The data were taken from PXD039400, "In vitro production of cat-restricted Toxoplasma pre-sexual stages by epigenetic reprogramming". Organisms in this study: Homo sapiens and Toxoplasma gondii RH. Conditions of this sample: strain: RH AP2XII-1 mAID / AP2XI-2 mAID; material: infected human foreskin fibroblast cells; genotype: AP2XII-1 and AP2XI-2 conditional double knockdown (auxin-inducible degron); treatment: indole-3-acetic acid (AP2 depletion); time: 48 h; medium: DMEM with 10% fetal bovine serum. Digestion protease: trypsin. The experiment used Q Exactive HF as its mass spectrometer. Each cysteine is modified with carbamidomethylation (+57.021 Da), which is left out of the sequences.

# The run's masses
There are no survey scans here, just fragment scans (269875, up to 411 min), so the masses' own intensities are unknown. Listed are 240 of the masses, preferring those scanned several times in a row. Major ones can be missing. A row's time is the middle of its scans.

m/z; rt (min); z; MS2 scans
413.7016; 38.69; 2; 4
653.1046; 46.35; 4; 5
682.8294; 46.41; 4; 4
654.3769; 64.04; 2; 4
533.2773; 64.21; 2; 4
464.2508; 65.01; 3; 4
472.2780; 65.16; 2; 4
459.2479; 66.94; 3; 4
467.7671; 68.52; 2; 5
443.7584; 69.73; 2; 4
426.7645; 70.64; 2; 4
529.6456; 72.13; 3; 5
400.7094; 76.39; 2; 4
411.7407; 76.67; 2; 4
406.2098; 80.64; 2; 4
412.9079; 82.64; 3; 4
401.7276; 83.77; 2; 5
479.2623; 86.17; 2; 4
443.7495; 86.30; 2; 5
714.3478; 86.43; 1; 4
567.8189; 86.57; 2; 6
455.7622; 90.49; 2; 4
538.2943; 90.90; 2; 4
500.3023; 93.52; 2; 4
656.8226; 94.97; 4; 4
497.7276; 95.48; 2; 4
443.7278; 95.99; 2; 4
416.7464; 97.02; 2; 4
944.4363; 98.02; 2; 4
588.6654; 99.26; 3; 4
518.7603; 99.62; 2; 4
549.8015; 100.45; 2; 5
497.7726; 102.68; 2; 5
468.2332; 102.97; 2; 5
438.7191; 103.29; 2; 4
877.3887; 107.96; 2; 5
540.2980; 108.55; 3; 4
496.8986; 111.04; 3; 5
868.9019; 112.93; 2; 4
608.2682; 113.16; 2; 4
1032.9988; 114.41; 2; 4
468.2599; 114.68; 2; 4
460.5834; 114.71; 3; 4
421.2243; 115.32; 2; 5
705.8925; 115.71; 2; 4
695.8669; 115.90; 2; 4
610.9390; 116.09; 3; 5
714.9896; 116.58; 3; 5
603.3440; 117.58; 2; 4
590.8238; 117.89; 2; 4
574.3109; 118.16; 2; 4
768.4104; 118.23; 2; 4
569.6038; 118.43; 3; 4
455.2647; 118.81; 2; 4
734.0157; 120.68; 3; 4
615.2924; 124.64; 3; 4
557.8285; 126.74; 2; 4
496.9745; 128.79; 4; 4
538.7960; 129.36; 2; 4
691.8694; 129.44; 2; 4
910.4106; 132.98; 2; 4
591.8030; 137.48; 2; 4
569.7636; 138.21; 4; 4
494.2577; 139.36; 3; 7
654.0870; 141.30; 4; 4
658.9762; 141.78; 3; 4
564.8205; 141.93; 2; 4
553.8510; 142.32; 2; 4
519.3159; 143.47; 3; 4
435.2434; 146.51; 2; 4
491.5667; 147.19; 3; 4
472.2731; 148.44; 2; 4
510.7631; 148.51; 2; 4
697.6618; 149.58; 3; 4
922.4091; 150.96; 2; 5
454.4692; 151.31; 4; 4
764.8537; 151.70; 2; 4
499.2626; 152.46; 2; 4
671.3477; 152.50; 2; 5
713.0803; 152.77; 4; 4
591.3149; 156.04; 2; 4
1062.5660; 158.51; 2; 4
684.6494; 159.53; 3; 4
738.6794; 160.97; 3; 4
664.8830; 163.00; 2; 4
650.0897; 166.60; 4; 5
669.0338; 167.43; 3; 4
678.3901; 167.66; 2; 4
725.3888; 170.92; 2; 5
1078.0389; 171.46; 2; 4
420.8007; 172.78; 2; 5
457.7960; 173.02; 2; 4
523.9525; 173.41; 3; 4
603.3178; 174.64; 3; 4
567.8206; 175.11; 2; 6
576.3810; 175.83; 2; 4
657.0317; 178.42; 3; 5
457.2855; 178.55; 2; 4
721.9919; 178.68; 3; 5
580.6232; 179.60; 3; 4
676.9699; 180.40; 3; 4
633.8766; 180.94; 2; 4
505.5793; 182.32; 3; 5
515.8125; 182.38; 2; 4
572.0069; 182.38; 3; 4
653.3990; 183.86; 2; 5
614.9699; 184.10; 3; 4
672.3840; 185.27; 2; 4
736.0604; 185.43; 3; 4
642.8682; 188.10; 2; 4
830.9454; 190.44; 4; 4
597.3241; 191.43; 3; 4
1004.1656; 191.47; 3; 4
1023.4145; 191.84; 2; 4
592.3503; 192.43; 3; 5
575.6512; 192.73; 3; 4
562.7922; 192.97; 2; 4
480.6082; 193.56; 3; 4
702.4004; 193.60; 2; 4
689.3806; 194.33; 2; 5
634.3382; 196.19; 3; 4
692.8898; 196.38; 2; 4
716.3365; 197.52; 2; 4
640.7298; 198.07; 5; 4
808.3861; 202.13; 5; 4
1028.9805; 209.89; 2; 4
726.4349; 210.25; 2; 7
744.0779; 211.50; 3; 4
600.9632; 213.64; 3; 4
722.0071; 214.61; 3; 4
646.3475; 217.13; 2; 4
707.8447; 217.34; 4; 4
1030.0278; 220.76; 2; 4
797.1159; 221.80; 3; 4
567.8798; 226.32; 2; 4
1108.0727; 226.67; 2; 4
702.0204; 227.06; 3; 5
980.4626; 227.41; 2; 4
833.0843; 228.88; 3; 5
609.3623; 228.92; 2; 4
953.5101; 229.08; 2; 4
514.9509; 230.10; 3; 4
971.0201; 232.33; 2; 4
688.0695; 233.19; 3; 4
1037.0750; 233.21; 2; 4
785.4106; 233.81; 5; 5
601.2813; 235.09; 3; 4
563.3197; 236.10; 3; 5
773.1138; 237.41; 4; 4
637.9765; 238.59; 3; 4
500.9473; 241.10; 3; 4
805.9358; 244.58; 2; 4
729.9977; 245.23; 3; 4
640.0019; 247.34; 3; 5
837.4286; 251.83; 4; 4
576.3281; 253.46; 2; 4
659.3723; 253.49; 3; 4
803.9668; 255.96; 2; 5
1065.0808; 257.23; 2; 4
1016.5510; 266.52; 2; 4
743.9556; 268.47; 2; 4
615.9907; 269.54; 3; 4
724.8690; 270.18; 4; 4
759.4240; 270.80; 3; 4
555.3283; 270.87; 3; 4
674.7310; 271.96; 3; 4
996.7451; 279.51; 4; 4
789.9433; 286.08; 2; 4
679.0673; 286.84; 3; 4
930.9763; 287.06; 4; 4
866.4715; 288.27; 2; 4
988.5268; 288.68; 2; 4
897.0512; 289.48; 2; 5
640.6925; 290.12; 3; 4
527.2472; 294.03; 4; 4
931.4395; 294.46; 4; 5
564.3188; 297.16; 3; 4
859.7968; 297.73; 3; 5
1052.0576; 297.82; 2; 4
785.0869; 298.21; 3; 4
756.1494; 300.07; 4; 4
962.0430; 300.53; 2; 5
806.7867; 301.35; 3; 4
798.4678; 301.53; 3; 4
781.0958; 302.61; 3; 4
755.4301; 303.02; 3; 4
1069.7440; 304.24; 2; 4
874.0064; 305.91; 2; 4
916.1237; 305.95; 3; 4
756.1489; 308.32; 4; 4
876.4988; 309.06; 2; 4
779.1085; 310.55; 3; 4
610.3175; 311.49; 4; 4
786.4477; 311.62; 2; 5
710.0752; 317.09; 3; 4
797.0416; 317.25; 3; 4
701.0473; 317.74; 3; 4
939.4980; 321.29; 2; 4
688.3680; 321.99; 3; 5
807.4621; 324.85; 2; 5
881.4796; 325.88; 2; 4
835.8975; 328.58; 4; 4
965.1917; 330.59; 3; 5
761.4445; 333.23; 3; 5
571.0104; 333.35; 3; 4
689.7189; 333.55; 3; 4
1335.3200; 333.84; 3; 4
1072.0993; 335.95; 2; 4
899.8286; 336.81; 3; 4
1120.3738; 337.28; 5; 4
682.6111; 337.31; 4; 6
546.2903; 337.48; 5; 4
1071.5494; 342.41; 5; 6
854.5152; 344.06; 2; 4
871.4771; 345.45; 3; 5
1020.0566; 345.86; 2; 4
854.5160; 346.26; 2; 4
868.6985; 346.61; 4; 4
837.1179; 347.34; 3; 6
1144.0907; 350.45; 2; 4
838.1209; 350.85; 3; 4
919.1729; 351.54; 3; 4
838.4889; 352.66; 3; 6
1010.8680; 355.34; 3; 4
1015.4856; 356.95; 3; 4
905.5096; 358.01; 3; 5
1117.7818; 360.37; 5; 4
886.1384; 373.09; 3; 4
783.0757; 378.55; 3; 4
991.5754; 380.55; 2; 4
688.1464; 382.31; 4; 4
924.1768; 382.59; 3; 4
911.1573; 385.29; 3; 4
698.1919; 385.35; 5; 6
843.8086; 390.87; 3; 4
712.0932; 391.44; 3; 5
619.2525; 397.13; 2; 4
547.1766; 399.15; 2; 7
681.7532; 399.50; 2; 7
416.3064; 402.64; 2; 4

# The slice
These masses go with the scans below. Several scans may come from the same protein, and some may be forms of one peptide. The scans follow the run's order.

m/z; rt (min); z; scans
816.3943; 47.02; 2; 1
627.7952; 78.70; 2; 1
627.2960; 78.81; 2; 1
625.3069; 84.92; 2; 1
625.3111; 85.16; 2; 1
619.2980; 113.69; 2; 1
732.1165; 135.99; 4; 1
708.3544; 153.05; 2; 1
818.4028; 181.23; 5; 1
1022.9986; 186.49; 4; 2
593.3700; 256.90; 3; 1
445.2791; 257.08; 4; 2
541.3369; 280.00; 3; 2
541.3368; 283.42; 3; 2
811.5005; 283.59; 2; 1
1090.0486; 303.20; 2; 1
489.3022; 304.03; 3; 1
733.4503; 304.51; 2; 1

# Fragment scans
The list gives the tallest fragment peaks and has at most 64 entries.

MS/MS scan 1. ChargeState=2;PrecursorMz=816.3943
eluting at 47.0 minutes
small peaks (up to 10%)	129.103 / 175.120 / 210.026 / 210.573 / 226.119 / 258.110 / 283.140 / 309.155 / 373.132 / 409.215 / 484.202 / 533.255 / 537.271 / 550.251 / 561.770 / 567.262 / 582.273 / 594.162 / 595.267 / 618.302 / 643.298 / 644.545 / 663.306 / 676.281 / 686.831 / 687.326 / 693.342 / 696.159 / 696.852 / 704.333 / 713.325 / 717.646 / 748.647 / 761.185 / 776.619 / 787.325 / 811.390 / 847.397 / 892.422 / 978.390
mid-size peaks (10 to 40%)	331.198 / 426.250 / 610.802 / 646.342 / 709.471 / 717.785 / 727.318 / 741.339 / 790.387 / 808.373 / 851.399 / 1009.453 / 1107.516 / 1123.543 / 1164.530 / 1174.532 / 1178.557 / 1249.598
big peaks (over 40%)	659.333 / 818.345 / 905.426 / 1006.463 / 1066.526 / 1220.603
Best match: GAEGPPGPTGQAGEPGPR
Probability correct: 0.99
Labelled peaks: y1 +R (175.120) | y4 +PGP (426.250) | y8 (811.390) | y11 +PTG (1066.526) | y12 +G (1123.543) | y13 +P (1220.603) | y13++ (610.802) | y14++ +P (659.333) | b3 +GAE (258.110) | b8 (663.306) | y4-NH3 (409.215) | y5-H2O (537.271) | y9-NH3 (851.399) | internal-GPPG (309.155)

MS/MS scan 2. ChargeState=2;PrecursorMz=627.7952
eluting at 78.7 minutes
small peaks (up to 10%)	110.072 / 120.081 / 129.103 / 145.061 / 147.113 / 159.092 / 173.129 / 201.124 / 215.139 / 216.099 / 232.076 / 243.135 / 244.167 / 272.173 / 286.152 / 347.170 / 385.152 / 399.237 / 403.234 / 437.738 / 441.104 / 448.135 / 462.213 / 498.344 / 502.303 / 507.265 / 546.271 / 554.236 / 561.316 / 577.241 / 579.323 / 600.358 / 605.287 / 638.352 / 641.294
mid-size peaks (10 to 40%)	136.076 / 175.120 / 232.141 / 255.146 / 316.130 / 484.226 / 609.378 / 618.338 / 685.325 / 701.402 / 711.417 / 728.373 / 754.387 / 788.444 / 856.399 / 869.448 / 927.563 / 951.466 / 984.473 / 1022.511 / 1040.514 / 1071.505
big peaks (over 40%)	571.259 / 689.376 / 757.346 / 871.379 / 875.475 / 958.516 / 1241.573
Best match: ACM[Oxidation]SVAGSLWR picked at isotope +1
Probability correct: 0.99
Labelled peaks: y1 +R (175.120) | y4 +SLW (561.316) | y5 +G (618.338) | y6 +A (689.376) | y7 +V (788.444) | y8 +S (875.475) | y9 +M[Oxidation] (1022.511) | b2 +AC (232.076) | y9-CH4SO (958.516) | b4-H2O (448.135) | internal-AGS (216.099) | imm(W) (159.092)

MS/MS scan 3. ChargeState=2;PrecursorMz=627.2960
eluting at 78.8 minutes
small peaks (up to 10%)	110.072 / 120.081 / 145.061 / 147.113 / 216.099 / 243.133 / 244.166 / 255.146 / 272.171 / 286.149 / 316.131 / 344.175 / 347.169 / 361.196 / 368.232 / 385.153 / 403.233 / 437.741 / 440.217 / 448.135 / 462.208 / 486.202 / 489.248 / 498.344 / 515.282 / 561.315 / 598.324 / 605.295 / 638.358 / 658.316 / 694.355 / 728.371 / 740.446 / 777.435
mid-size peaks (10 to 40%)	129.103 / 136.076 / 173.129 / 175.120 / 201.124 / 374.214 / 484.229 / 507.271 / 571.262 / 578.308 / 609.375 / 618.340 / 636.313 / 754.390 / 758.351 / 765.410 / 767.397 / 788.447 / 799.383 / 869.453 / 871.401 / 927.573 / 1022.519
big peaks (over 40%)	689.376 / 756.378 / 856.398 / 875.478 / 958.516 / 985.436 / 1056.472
Best match: ACM[Oxidation]SVAGSLWR
Probability correct: 0.99
Labelled peaks: y1 +R (175.120) | y2 +W (361.196) | y4 +SL (561.315) | y5 +G (618.340) | y6 +A (689.376) | y7 +V (788.447) | y8 +S (875.478) | y9 +M[Oxidation] (1022.519) | y2-NH3 (344.175) | y9-CH4SO (958.516) | b4-H2O (448.135) | internal-AGS (216.099)

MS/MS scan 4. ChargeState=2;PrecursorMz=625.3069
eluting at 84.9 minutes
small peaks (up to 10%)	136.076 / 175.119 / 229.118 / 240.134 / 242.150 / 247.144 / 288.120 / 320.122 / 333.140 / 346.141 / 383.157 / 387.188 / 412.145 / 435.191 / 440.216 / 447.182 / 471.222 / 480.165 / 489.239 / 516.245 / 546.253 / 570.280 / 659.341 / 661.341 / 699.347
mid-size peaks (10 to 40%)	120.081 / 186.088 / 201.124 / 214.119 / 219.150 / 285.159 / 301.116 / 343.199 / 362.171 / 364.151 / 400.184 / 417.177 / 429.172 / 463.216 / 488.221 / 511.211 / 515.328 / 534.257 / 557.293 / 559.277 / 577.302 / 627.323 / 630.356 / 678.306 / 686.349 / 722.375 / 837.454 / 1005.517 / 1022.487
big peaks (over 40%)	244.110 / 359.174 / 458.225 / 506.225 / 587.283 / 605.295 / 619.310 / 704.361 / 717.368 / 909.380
Best match: VFDTAAVVNADGA
Probability correct: 0.99
Labelled peaks: y4 (333.140) | y5 +N (447.182) | y6 +V (546.253) | b2 +VF (247.144) | b3 +D (362.171) | b4 +T (463.216) | b5 +A (534.257) | b6 +A (605.295) | b7 +V (704.361) | y5-H2O (429.172) | b5-H2O (516.245) | b6-H2O (587.283) | b7-H2O (686.349) | a2 (219.150) | a6 (577.302) | internal-AAV (242.150) | internal-DTA (288.120) | internal-NAD (301.116) | internal-TAAV (343.199) | internal-FDT-H2O (346.141) | internal-FDT (364.151) | internal-VNAD (400.184) | internal-FDTA (435.191) | imm(F) (120.081)

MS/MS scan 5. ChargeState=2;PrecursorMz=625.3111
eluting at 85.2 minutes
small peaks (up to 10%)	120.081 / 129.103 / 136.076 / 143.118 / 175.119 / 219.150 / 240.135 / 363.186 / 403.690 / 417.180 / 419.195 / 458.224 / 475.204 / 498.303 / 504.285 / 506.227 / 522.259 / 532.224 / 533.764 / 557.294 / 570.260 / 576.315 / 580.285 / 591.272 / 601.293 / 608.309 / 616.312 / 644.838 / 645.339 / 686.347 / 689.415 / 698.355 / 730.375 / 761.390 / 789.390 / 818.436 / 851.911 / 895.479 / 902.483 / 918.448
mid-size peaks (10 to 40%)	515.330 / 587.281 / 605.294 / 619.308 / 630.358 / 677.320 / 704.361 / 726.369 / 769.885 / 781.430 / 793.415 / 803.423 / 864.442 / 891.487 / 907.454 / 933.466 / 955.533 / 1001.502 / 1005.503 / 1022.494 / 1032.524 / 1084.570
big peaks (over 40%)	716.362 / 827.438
Best match: VFDTAAVVNADGA
Probability correct: 0.90
Labelled peaks: y8 (716.362) | b6 (605.294) | b7 +V (704.361) | b8 +V (803.423) | y8-H2O (698.355) | b6-H2O (587.281) | b7-H2O (686.347) | a2 (219.150) | precursor-H2O++ (616.312) | imm(F) (120.081)

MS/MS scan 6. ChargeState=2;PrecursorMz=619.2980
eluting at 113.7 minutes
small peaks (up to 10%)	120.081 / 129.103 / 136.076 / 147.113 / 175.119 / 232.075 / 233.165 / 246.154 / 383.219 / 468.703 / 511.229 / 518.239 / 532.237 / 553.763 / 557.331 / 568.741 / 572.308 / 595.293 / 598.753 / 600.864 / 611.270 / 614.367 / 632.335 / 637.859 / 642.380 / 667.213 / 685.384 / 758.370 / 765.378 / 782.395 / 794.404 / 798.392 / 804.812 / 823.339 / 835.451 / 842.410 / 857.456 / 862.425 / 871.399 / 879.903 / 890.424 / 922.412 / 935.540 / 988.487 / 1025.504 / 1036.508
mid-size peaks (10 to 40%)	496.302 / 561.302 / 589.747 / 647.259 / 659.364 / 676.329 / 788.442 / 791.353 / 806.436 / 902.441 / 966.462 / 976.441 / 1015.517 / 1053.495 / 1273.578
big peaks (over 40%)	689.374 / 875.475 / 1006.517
Relative to scan 3, this peptide measures about 16.00 Da lighter. Recurring here: that scan's y1, y6, y7 and y8. Shifted by that mass: that scan's y9 to 1006.517.
Best match: ACMSVAGSLWR
Probability correct: 0.98
Labelled peaks: y1 +R (175.119) | y6 (689.374) | y7 +V (788.442) | y8 +S (875.475) | y9 +M (1006.517) | b2 +AC (232.075)

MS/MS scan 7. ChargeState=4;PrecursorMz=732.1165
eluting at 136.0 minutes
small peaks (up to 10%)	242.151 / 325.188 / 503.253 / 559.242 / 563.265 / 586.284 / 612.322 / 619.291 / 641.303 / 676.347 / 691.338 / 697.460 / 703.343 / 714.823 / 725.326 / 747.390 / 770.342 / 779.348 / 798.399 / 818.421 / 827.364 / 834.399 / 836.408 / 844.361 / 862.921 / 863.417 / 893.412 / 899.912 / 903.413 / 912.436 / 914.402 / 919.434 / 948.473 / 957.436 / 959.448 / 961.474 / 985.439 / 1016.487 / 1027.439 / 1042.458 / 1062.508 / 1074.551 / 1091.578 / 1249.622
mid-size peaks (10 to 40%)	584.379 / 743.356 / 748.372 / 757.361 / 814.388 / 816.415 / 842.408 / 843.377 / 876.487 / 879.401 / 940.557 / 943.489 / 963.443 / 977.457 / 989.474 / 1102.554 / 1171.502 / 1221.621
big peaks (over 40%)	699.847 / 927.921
Best match: RPDTNGEGSAGEKEEEVSLDQLPQVIK
Probability correct: 0.99
Labelled peaks: y5 (584.379) | y6 +L (697.460) | y8 +DQ (940.557) | b6 (641.303) | b7 +E (770.342) | b8 +G (827.364) | b9 +S (914.402) | b10 +A (985.439) | b11 +G (1042.458) | b12 +E (1171.502) | b14++ +KE (714.823) | b15++ +E (779.348) | b17++ +EV (893.412) | b18-H2O++ (927.921) | a10 (957.436) | internal-PQV (325.188)

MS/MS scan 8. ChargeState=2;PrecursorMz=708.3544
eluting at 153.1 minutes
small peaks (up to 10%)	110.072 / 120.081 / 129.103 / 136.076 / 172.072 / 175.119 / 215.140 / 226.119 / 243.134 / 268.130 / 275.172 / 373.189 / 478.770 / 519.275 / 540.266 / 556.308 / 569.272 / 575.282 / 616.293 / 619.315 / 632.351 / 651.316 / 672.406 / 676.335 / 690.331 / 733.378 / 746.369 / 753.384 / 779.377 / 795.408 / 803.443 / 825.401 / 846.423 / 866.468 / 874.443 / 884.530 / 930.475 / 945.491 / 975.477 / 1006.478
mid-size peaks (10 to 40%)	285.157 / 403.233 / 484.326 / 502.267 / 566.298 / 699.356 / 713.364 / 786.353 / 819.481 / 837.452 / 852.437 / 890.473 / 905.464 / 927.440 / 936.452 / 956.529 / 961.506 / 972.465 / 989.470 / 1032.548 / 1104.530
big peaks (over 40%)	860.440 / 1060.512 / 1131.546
Best match: NGIAAEFFYGAGAK
Probability correct: 0.99
Labelled peaks: y3 +GAK (275.172) | y5 +GA (403.233) | y6 +Y (566.298) | y7 +F (713.364) | y8 +F (860.440) | y9 +E (989.470) | y10 +A (1060.512) | y11 +A (1131.546) | b2 +NG (172.072) | b3 +I (285.157) | y1-H2O (129.103) | b3-NH3 (268.130) | precursor-H2O++ (699.356) | imm(F) (120.081) | imm(Y) (136.076)

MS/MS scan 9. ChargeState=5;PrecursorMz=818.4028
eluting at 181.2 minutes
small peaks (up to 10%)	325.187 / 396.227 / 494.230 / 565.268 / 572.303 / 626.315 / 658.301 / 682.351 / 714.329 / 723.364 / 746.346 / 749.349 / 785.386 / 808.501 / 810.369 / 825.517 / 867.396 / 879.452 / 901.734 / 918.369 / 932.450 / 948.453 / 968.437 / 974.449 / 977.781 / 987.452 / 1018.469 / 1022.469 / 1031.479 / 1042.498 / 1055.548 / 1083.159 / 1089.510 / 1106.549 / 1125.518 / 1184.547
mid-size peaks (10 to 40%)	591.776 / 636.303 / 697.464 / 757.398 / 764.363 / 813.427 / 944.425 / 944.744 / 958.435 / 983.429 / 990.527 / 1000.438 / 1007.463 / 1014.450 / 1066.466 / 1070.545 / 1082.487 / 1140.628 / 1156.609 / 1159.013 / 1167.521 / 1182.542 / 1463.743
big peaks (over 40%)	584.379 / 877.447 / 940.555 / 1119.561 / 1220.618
Against scan 7, this peptide measures about 1162.54 Da heavier. Shared peaks include that scan's y5, y6 and y8.
Best match: QLWYDDDVKRPDTNGEGSAGEKEEEVSLDQLPQVIK
Probability correct: 0.60
Labelled peaks: y5 (584.379) | y6 +L (697.464) | y7 +Q (825.517) | y8 +D (940.555) | b21++ (1167.521) | b26+++ (983.429) | y7-NH3 (808.501) | b7-H2O (918.369) | b16-NH3++ (958.435) | b21-NH3++ (1159.013) | internal-PQV (325.187)
Apparently also in the isolation window: VAGSVTELIQAAEAM[Oxidation]K, 2+, precursor 817.43. Ions: y4 (494.230) | y5 (565.268) | y6 (636.303) | y7 (764.363) | y8 (877.447) | y9 (990.527) | b12 (1140.628) | y11 (1220.618) | y14 (1463.743)

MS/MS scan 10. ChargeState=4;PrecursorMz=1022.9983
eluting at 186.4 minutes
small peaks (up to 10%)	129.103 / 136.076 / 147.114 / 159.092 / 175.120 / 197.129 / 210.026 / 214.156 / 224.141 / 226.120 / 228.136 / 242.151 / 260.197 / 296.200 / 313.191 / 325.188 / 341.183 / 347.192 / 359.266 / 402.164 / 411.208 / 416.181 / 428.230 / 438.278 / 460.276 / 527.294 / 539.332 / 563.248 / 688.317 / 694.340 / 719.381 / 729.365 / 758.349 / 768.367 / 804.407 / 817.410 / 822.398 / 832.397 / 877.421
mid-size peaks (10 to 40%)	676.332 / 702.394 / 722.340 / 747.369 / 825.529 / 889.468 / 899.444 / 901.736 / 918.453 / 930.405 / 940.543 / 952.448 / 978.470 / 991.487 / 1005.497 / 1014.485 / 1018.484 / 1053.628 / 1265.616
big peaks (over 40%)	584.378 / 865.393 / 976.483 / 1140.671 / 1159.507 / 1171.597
Best match: QLWYDDDVKRPDTN[Deamidated]GEGSAGEKEEEVSLDQLPQVIK
Probability correct: 0.85
Next best: QLWYDDDVKRPDTNGEGSAGEKEEEVSLDQLPQVIK picked at isotope +1 - 0.05
Either deamidation, or the instrument picked a heavier isotope.
Labelled peaks (first sequence): y1 +K (147.114) | y2 +I (260.197) | y3 +V (359.266) | y5 +PQ (584.378) | y7 +QL (825.529) | y8 +D (940.543) | y9 +L (1053.628) | y10 +S (1140.671) | y20+++ (719.381) | y22++ +GE (1171.597) | b2 +QL (242.151) | b3 +W (428.230) | y1-H2O (129.103) | b2-H2O (224.141) | b3-NH3 (411.208) | b5-H2O (688.317) | b14-H2O++ (865.393) | b21-NH3++ (1159.507) | a2 (214.156) | precursor-H2O++++ (1018.484) | internal-PQ (226.120) | internal-QV (228.136) | internal-PQV (325.188) | imm(Y) (136.076) | imm(W) (159.092)

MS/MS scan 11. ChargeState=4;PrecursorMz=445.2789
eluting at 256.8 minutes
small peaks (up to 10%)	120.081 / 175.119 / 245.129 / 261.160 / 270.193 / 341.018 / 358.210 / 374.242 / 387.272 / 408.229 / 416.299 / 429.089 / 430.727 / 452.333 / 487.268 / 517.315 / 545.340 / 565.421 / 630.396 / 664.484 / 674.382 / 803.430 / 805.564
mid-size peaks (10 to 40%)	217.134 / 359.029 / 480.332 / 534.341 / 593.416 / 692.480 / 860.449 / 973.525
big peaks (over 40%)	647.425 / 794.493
Best match: RIPLLVILGEEELKR
Probability correct: 0.99
Labelled peaks: y1 +R (175.119) | y3 +LK (416.299) | y4 +E (545.340) | y5 +E (674.382) | y6 +E (803.430) | y7 +G (860.449) | y7++ (430.727) | y8 +L (973.525) | y8++ (487.268) | b2 +RI (270.193) | b4 +PL (480.332) | b5 +L (593.416) | b6 +V (692.480) | b7 +I (805.564) | a4 (452.333) | a5 (565.421) | a6 (664.484)

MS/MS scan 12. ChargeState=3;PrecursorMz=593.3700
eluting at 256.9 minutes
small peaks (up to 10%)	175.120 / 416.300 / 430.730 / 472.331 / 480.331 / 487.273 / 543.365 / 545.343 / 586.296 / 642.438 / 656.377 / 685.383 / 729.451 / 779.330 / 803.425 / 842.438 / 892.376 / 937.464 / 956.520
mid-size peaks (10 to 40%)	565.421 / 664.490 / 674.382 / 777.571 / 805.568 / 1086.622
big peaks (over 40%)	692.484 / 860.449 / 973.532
The same neutral mass as scan 11, in a different charge state and at about the same time. Recurring here: that scan's y3, y4, y5, y6, y7, y7++, y8 and y8++.
Best match: RIPLLVILGEEELKR
Probability correct: 0.99
Labelled peaks: y1 +R (175.120) | y3 +LK (416.300) | y4 +E (545.343) | y5 +E (674.382) | y6 +E (803.425) | y7 +G (860.449) | y7++ (430.730) | y8 +L (973.532) | y8++ (487.273) | y9 +I (1086.622) | b4 (480.331) | b6 +LV (692.484) | b7 +I (805.568) | y5-H2O (656.377) | y7-H2O (842.438) | a6 (664.490) | a7 (777.571)

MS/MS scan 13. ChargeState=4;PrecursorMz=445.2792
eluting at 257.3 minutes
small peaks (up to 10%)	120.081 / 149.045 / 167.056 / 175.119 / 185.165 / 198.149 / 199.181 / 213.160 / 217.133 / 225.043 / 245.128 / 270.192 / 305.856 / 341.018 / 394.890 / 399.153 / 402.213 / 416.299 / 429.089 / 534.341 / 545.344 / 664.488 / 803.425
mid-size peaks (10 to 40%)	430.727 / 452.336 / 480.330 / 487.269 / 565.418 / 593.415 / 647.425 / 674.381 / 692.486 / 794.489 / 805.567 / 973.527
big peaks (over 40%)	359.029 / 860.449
The same neutral mass as scan 12, in a different charge state and at about the same time. The peaks in common include that scan's y3, y4, y5, y6, y7, y7++, y8 and y8++.
Best match: RIPLLVILGEEELKR
Probability correct: 0.99
Labelled peaks: y1 +R (175.119) | y3 +LK (416.299) | y4 +E (545.344) | y5 +E (674.381) | y6 +E (803.425) | y6++ (402.213) | y7 +G (860.449) | y7++ (430.727) | y8 +L (973.527) | y8++ (487.269) | b2 +RI (270.192) | b4 +PL (480.330) | b5 +L (593.415) | b6 +V (692.486) | b7 +I (805.567) | a4 (452.336) | a5 (565.418) | a6 (664.488) | internal-LV-CO (185.165) | internal-LV (213.160)

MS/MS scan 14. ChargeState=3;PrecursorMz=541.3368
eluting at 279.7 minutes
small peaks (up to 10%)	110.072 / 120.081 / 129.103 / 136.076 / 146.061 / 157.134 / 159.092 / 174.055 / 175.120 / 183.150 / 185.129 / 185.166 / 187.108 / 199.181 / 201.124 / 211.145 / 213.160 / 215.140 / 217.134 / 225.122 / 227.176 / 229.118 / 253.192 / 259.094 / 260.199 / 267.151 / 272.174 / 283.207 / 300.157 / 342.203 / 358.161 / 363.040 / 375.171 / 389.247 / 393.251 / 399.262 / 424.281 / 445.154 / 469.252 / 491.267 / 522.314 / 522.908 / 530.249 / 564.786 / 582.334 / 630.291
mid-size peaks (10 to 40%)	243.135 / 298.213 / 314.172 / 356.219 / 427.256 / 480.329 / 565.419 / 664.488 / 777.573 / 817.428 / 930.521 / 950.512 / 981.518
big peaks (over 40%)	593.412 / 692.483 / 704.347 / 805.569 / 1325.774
Compared with scan 11, this peptide measures about 156.10 Da lighter. Shared peaks include that scan's b4, b5, b6 and b7. Shifted by that mass: that scan's y3 to 260.199 (y2 here), y4 to 389.247 (y3 here), y7 to 704.347 (y6 here), y8 to 817.428 (y7 here).
Best match: RIPLLVILGEEELK
Probability correct: 0.99
Labelled peaks: y2 +LK (260.199) | y3 +E (389.247) | y6 +GEE (704.347) | y7 +L (817.428) | y8 +I (930.521) | b4 (480.329) | b5 +L (593.412) | b6 +V (692.483) | b7 +I (805.569) | y1-H2O (129.103) | y5-NH3 (630.291) | b3-H2O++ (175.120) | a5 (565.419) | a6 (664.488) | a7 (777.573) | internal-IP-CO (183.150) | internal-LV-CO (185.166) | internal-LL-CO (199.181) | internal-IP (211.145) | internal-LV (213.160) | internal-EL-CO (215.140) | internal-EL-H2O (225.122) | internal-LL (227.176) | internal-EL (243.135) | internal-EE (259.094) | internal-LGE (300.157) | internal-GEEE (445.154)

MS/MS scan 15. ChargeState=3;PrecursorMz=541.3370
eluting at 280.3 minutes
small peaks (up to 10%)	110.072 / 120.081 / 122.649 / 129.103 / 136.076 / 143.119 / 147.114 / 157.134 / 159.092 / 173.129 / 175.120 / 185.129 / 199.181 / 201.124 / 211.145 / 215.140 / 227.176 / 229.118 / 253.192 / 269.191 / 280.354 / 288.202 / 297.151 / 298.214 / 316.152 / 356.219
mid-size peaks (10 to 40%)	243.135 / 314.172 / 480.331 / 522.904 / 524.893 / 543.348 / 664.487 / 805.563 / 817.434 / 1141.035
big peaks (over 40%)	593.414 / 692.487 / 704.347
The same precursor as scan 14. Shared peaks include scan 14's b4, b5, b6, b7, y6 and y7.
Best match: RIPLLVILGEEELK
Probability correct: 0.90
Labelled peaks: y1 +K (147.114) | y6 (704.347) | y7 +L (817.434) | b4 (480.331) | b5 +L (593.414) | b6 +V (692.487) | b7 +I (805.563) | y1-H2O (129.103) | b3-H2O++ (175.120) | b5-H2O++ (288.202) | a6 (664.487) | internal-LL-CO (199.181) | internal-IP (211.145) | internal-EL-CO (215.140) | internal-LL (227.176) | internal-EL (243.135)

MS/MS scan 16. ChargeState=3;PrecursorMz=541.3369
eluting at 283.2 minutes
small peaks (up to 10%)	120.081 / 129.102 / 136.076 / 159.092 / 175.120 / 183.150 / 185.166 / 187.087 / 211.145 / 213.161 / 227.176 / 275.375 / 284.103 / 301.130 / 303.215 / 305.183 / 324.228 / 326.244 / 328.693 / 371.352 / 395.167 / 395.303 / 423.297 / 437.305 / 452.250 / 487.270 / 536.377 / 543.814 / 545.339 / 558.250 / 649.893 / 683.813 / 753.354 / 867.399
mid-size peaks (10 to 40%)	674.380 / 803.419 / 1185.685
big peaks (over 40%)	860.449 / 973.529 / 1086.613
Against scan 11, the neutral mass is about 156.10 Da lighter. The peaks in common include that scan's y1, y4, y5, y6, y7, y8 and y8++. Moved by the same mass: that scan's b4 to 324.228 (b3 here), b6 to 536.377 (b5 here).
Best match: IPLLVILGEEELKR
Probability correct: 0.99
Labelled peaks: y1 +R (175.120) | y2 +K (303.215) | y4 +EL (545.339) | y5 +E (674.380) | y6 +E (803.419) | y7 +G (860.449) | y8 +L (973.529) | y8++ (487.270) | y9 +I (1086.613) | y9++ (543.814) | y10 +V (1185.685) | y11++ +L (649.893) | b2 +IP (211.145) | b3 +L (324.228) | b4 +L (437.305) | b5 +V (536.377) | y5-H2O++ (328.693) | a2 (183.150) | internal-LV-CO (185.166) | internal-LV (213.161) | internal-LL (227.176) | internal-LLV (326.244) | internal-PLLV (423.297)
Apparently also in the isolation window: AWWNVVNWDFASK, 3+, precursor 541.60. Ions: y3 (305.183) | y4 (452.250) | b4 (558.250) | y6 (753.354) | y7 (867.399)

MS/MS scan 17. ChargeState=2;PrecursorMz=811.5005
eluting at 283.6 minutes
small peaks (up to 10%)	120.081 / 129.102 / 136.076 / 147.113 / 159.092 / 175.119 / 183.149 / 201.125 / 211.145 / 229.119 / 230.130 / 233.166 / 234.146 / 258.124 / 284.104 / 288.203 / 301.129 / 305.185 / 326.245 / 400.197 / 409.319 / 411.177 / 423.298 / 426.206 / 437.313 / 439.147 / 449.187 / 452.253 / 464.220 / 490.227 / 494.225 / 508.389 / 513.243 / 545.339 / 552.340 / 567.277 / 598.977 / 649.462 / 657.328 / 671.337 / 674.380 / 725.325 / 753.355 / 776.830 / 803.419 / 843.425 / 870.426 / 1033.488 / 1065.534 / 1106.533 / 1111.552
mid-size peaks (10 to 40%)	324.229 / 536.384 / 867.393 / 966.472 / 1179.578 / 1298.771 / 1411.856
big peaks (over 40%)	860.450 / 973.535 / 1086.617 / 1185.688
The same neutral mass as scan 16, at another charge and at about the same time. Recurring here: scan 16's b5, y1, y4, y5, y7, y8, y9 and y10.
Best match: IPLLVILGEEELKR
Probability correct: 0.99
Labelled peaks: y1 +R (175.119) | y4 +ELK (545.339) | y5 +E (674.380) | y7 +GE (860.450) | y8 +L (973.535) | y9 +I (1086.617) | y10 +V (1185.688) | y11 +L (1298.771) | y12 +L (1411.856) | b2 +IP (211.145) | b3 +L (324.229) | b4 +L (437.313) | b5 +V (536.384) | b6 +I (649.462) | y7-NH3 (843.425) | a2 (183.149) | a4 (409.319) | a5 (508.389) | internal-LLV (326.245) | internal-PLLV (423.298)
Apparently also in the isolation window: AWWNVVNWDFASK, 2+, precursor 811.89. Ions: y1 (147.113) | y2 (234.146) | b2 (258.124) | y3 (305.185) | y4 (452.253) | y5 (567.277) | y6 (753.355) | b7 (870.426) | y8 (966.472) | y9 (1065.534) | y10 (1179.578)

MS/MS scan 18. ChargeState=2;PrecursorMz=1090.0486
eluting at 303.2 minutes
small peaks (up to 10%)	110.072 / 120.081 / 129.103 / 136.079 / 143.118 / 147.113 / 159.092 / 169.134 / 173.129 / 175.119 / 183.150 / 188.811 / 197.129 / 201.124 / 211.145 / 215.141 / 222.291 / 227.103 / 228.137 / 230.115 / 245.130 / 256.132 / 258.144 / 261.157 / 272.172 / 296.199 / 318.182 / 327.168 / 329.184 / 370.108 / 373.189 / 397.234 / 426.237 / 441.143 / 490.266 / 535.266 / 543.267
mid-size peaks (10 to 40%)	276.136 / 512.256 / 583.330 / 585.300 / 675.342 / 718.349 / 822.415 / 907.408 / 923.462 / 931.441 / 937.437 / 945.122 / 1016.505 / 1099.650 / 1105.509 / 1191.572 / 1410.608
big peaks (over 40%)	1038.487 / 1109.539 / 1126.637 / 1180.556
Best match: AGFLPLWDVAATDFGQTNQK
Probability correct: 0.90
Labelled peaks: y1 +K (147.113) | y4 +TNQ (490.266) | y6 +GQ (675.342) | y7 +F (822.415) | y8 +D (937.437) | y9 +T (1038.487) | y10 +A (1109.539) | y11 +A (1180.556) | b3 +AGF (276.136) | y1-H2O (129.103) | y2-NH3 (258.144) | internal-GFL (318.182) | imm(F) (120.081) | imm(W) (159.092)

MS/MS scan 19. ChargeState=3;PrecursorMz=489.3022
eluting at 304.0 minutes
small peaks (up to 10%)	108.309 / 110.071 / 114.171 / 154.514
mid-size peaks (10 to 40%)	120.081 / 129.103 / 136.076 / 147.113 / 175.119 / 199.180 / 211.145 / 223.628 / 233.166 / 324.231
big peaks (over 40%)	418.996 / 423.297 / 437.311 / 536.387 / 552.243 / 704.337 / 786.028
Compared with scan 17, this peptide measures about 156.10 Da lighter. Shared peaks include scan 17's b2, b3, b4 and b5. Moved by the same mass: that scan's y7 to 704.337 (y6 here).
Best match: IPLLVILGEEELK
Probability correct: 0.99
Labelled peaks: y1 +K (147.113) | y6 (704.337) | b2 +IP (211.145) | b3 +L (324.231) | b4 +L (437.311) | b5 +V (536.387) | y1-H2O (129.103) | internal-PLLV (423.297)

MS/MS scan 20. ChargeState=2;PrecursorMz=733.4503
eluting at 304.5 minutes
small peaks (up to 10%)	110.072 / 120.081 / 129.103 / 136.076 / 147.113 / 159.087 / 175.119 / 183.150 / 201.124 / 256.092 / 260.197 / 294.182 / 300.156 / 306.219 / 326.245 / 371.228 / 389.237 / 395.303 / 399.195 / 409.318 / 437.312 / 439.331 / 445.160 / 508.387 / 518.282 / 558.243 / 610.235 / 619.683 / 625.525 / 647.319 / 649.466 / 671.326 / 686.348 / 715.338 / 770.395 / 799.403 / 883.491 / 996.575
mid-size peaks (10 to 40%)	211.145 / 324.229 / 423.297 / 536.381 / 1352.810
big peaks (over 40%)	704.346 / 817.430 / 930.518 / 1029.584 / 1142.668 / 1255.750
Same neutral mass as scan 19, in a different charge state and at about the same time. Recurring here: scan 19's b2, b3, b4, b5, y1 and y6.
Best match: IPLLVILGEEELK
Probability correct: 0.99
Labelled peaks: y1 +K (147.113) | y2 +L (260.197) | y3 +E (389.237) | y4 +E (518.282) | y5 +E (647.319) | y6 +G (704.346) | y7 +L (817.430) | y8 +I (930.518) | y9 +V (1029.584) | y10 +L (1142.668) | y11 +L (1255.750) | y12 +P (1352.810) | b2 +IP (211.145) | b3 +L (324.229) | b4 +L (437.312) | b5 +V (536.381) | b6 +I (649.466) | y1-H2O (129.103) | y3-H2O (371.228) | b3-H2O (306.219) | a2 (183.150) | a4 (409.318) | a5 (508.387) | internal-LGE (300.156) | internal-LLV (326.245) | internal-PLLV (423.297) | internal-LLVI (439.331) | internal-GEEE (445.160)

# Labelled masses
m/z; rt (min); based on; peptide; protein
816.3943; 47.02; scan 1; GAEGPPGPTGQAGEPGPR; COL5A3
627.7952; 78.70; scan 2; ACM[Oxidation]SVAGSLWR picked at isotope +1; Histidine--tRNA ligase, cytoplasmic (A0A7J6K6H5)
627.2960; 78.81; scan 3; ACM[Oxidation]SVAGSLWR; Histidine--tRNA ligase, cytoplasmic (A0A7J6K6H5)
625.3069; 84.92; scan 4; VFDTAAVVNADGA; Histidine--tRNA ligase, cytoplasmic (A0A7J6K6H5)
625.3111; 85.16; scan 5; VFDTAAVVNADGA; Histidine--tRNA ligase, cytoplasmic (A0A7J6K6H5)
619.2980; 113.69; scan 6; ACMSVAGSLWR; Histidine--tRNA ligase, cytoplasmic (A0A7J6K6H5)
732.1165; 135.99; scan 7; RPDTNGEGSAGEKEEEVSLDQLPQVIK; Histidine--tRNA ligase, cytoplasmic (A0A7J6K6H5)
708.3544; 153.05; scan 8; NGIAAEFFYGAGAK; Histidine--tRNA ligase, cytoplasmic (A0A7J6K6H5)
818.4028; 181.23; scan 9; QLWYDDDVKRPDTNGEGSAGEKEEEVSLDQLPQVIK (uncertain); Histidine--tRNA ligase, cytoplasmic (A0A7J6K6H5), if the peptide is right
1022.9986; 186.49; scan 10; QLWYDDDVKRPDTN[Deamidated]GEGSAGEKEEEVSLDQLPQVIK; Histidine--tRNA ligase, cytoplasmic (A0A7J6K6H5)
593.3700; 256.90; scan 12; RIPLLVILGEEELKR; Histidine--tRNA ligase, cytoplasmic (A0A7J6K6H5)
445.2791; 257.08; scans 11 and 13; RIPLLVILGEEELKR; Histidine--tRNA ligase, cytoplasmic (A0A7J6K6H5)
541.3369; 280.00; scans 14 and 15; RIPLLVILGEEELK; Histidine--tRNA ligase, cytoplasmic (A0A7J6K6H5)
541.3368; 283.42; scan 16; IPLLVILGEEELKR; Histidine--tRNA ligase, cytoplasmic (A0A7J6K6H5)
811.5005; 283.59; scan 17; IPLLVILGEEELKR; Histidine--tRNA ligase, cytoplasmic (A0A7J6K6H5)
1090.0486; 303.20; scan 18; AGFLPLWDVAATDFGQTNQK; COL5A3
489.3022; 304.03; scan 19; IPLLVILGEEELK; Histidine--tRNA ligase, cytoplasmic (A0A7J6K6H5)
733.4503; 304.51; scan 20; IPLLVILGEEELK; Histidine--tRNA ligase, cytoplasmic (A0A7J6K6H5)

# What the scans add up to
- Scans 1 and 18: 2 peptides of Collagen alpha-3(V) chain (COL5A3, P25940, Homo sapiens). These scans cover residues 584-601 and 1714-1733 of its 1745 residues.
- Scans 2, 3, 4, 5, 6, 7, 8, 10, 11, 12, 13, 14, 15, 16, 17, 19 and 20: 9 peptides of Histidine--tRNA ligase, cytoplasmic (TGRH88_032790, A0A7J6K6H5, Toxoplasma gondii). These scans cover residues 1131-1155, 1167-1181, 1188-1223 and 1240-1252 of its 1252 residues. Scan 9 may belong here too.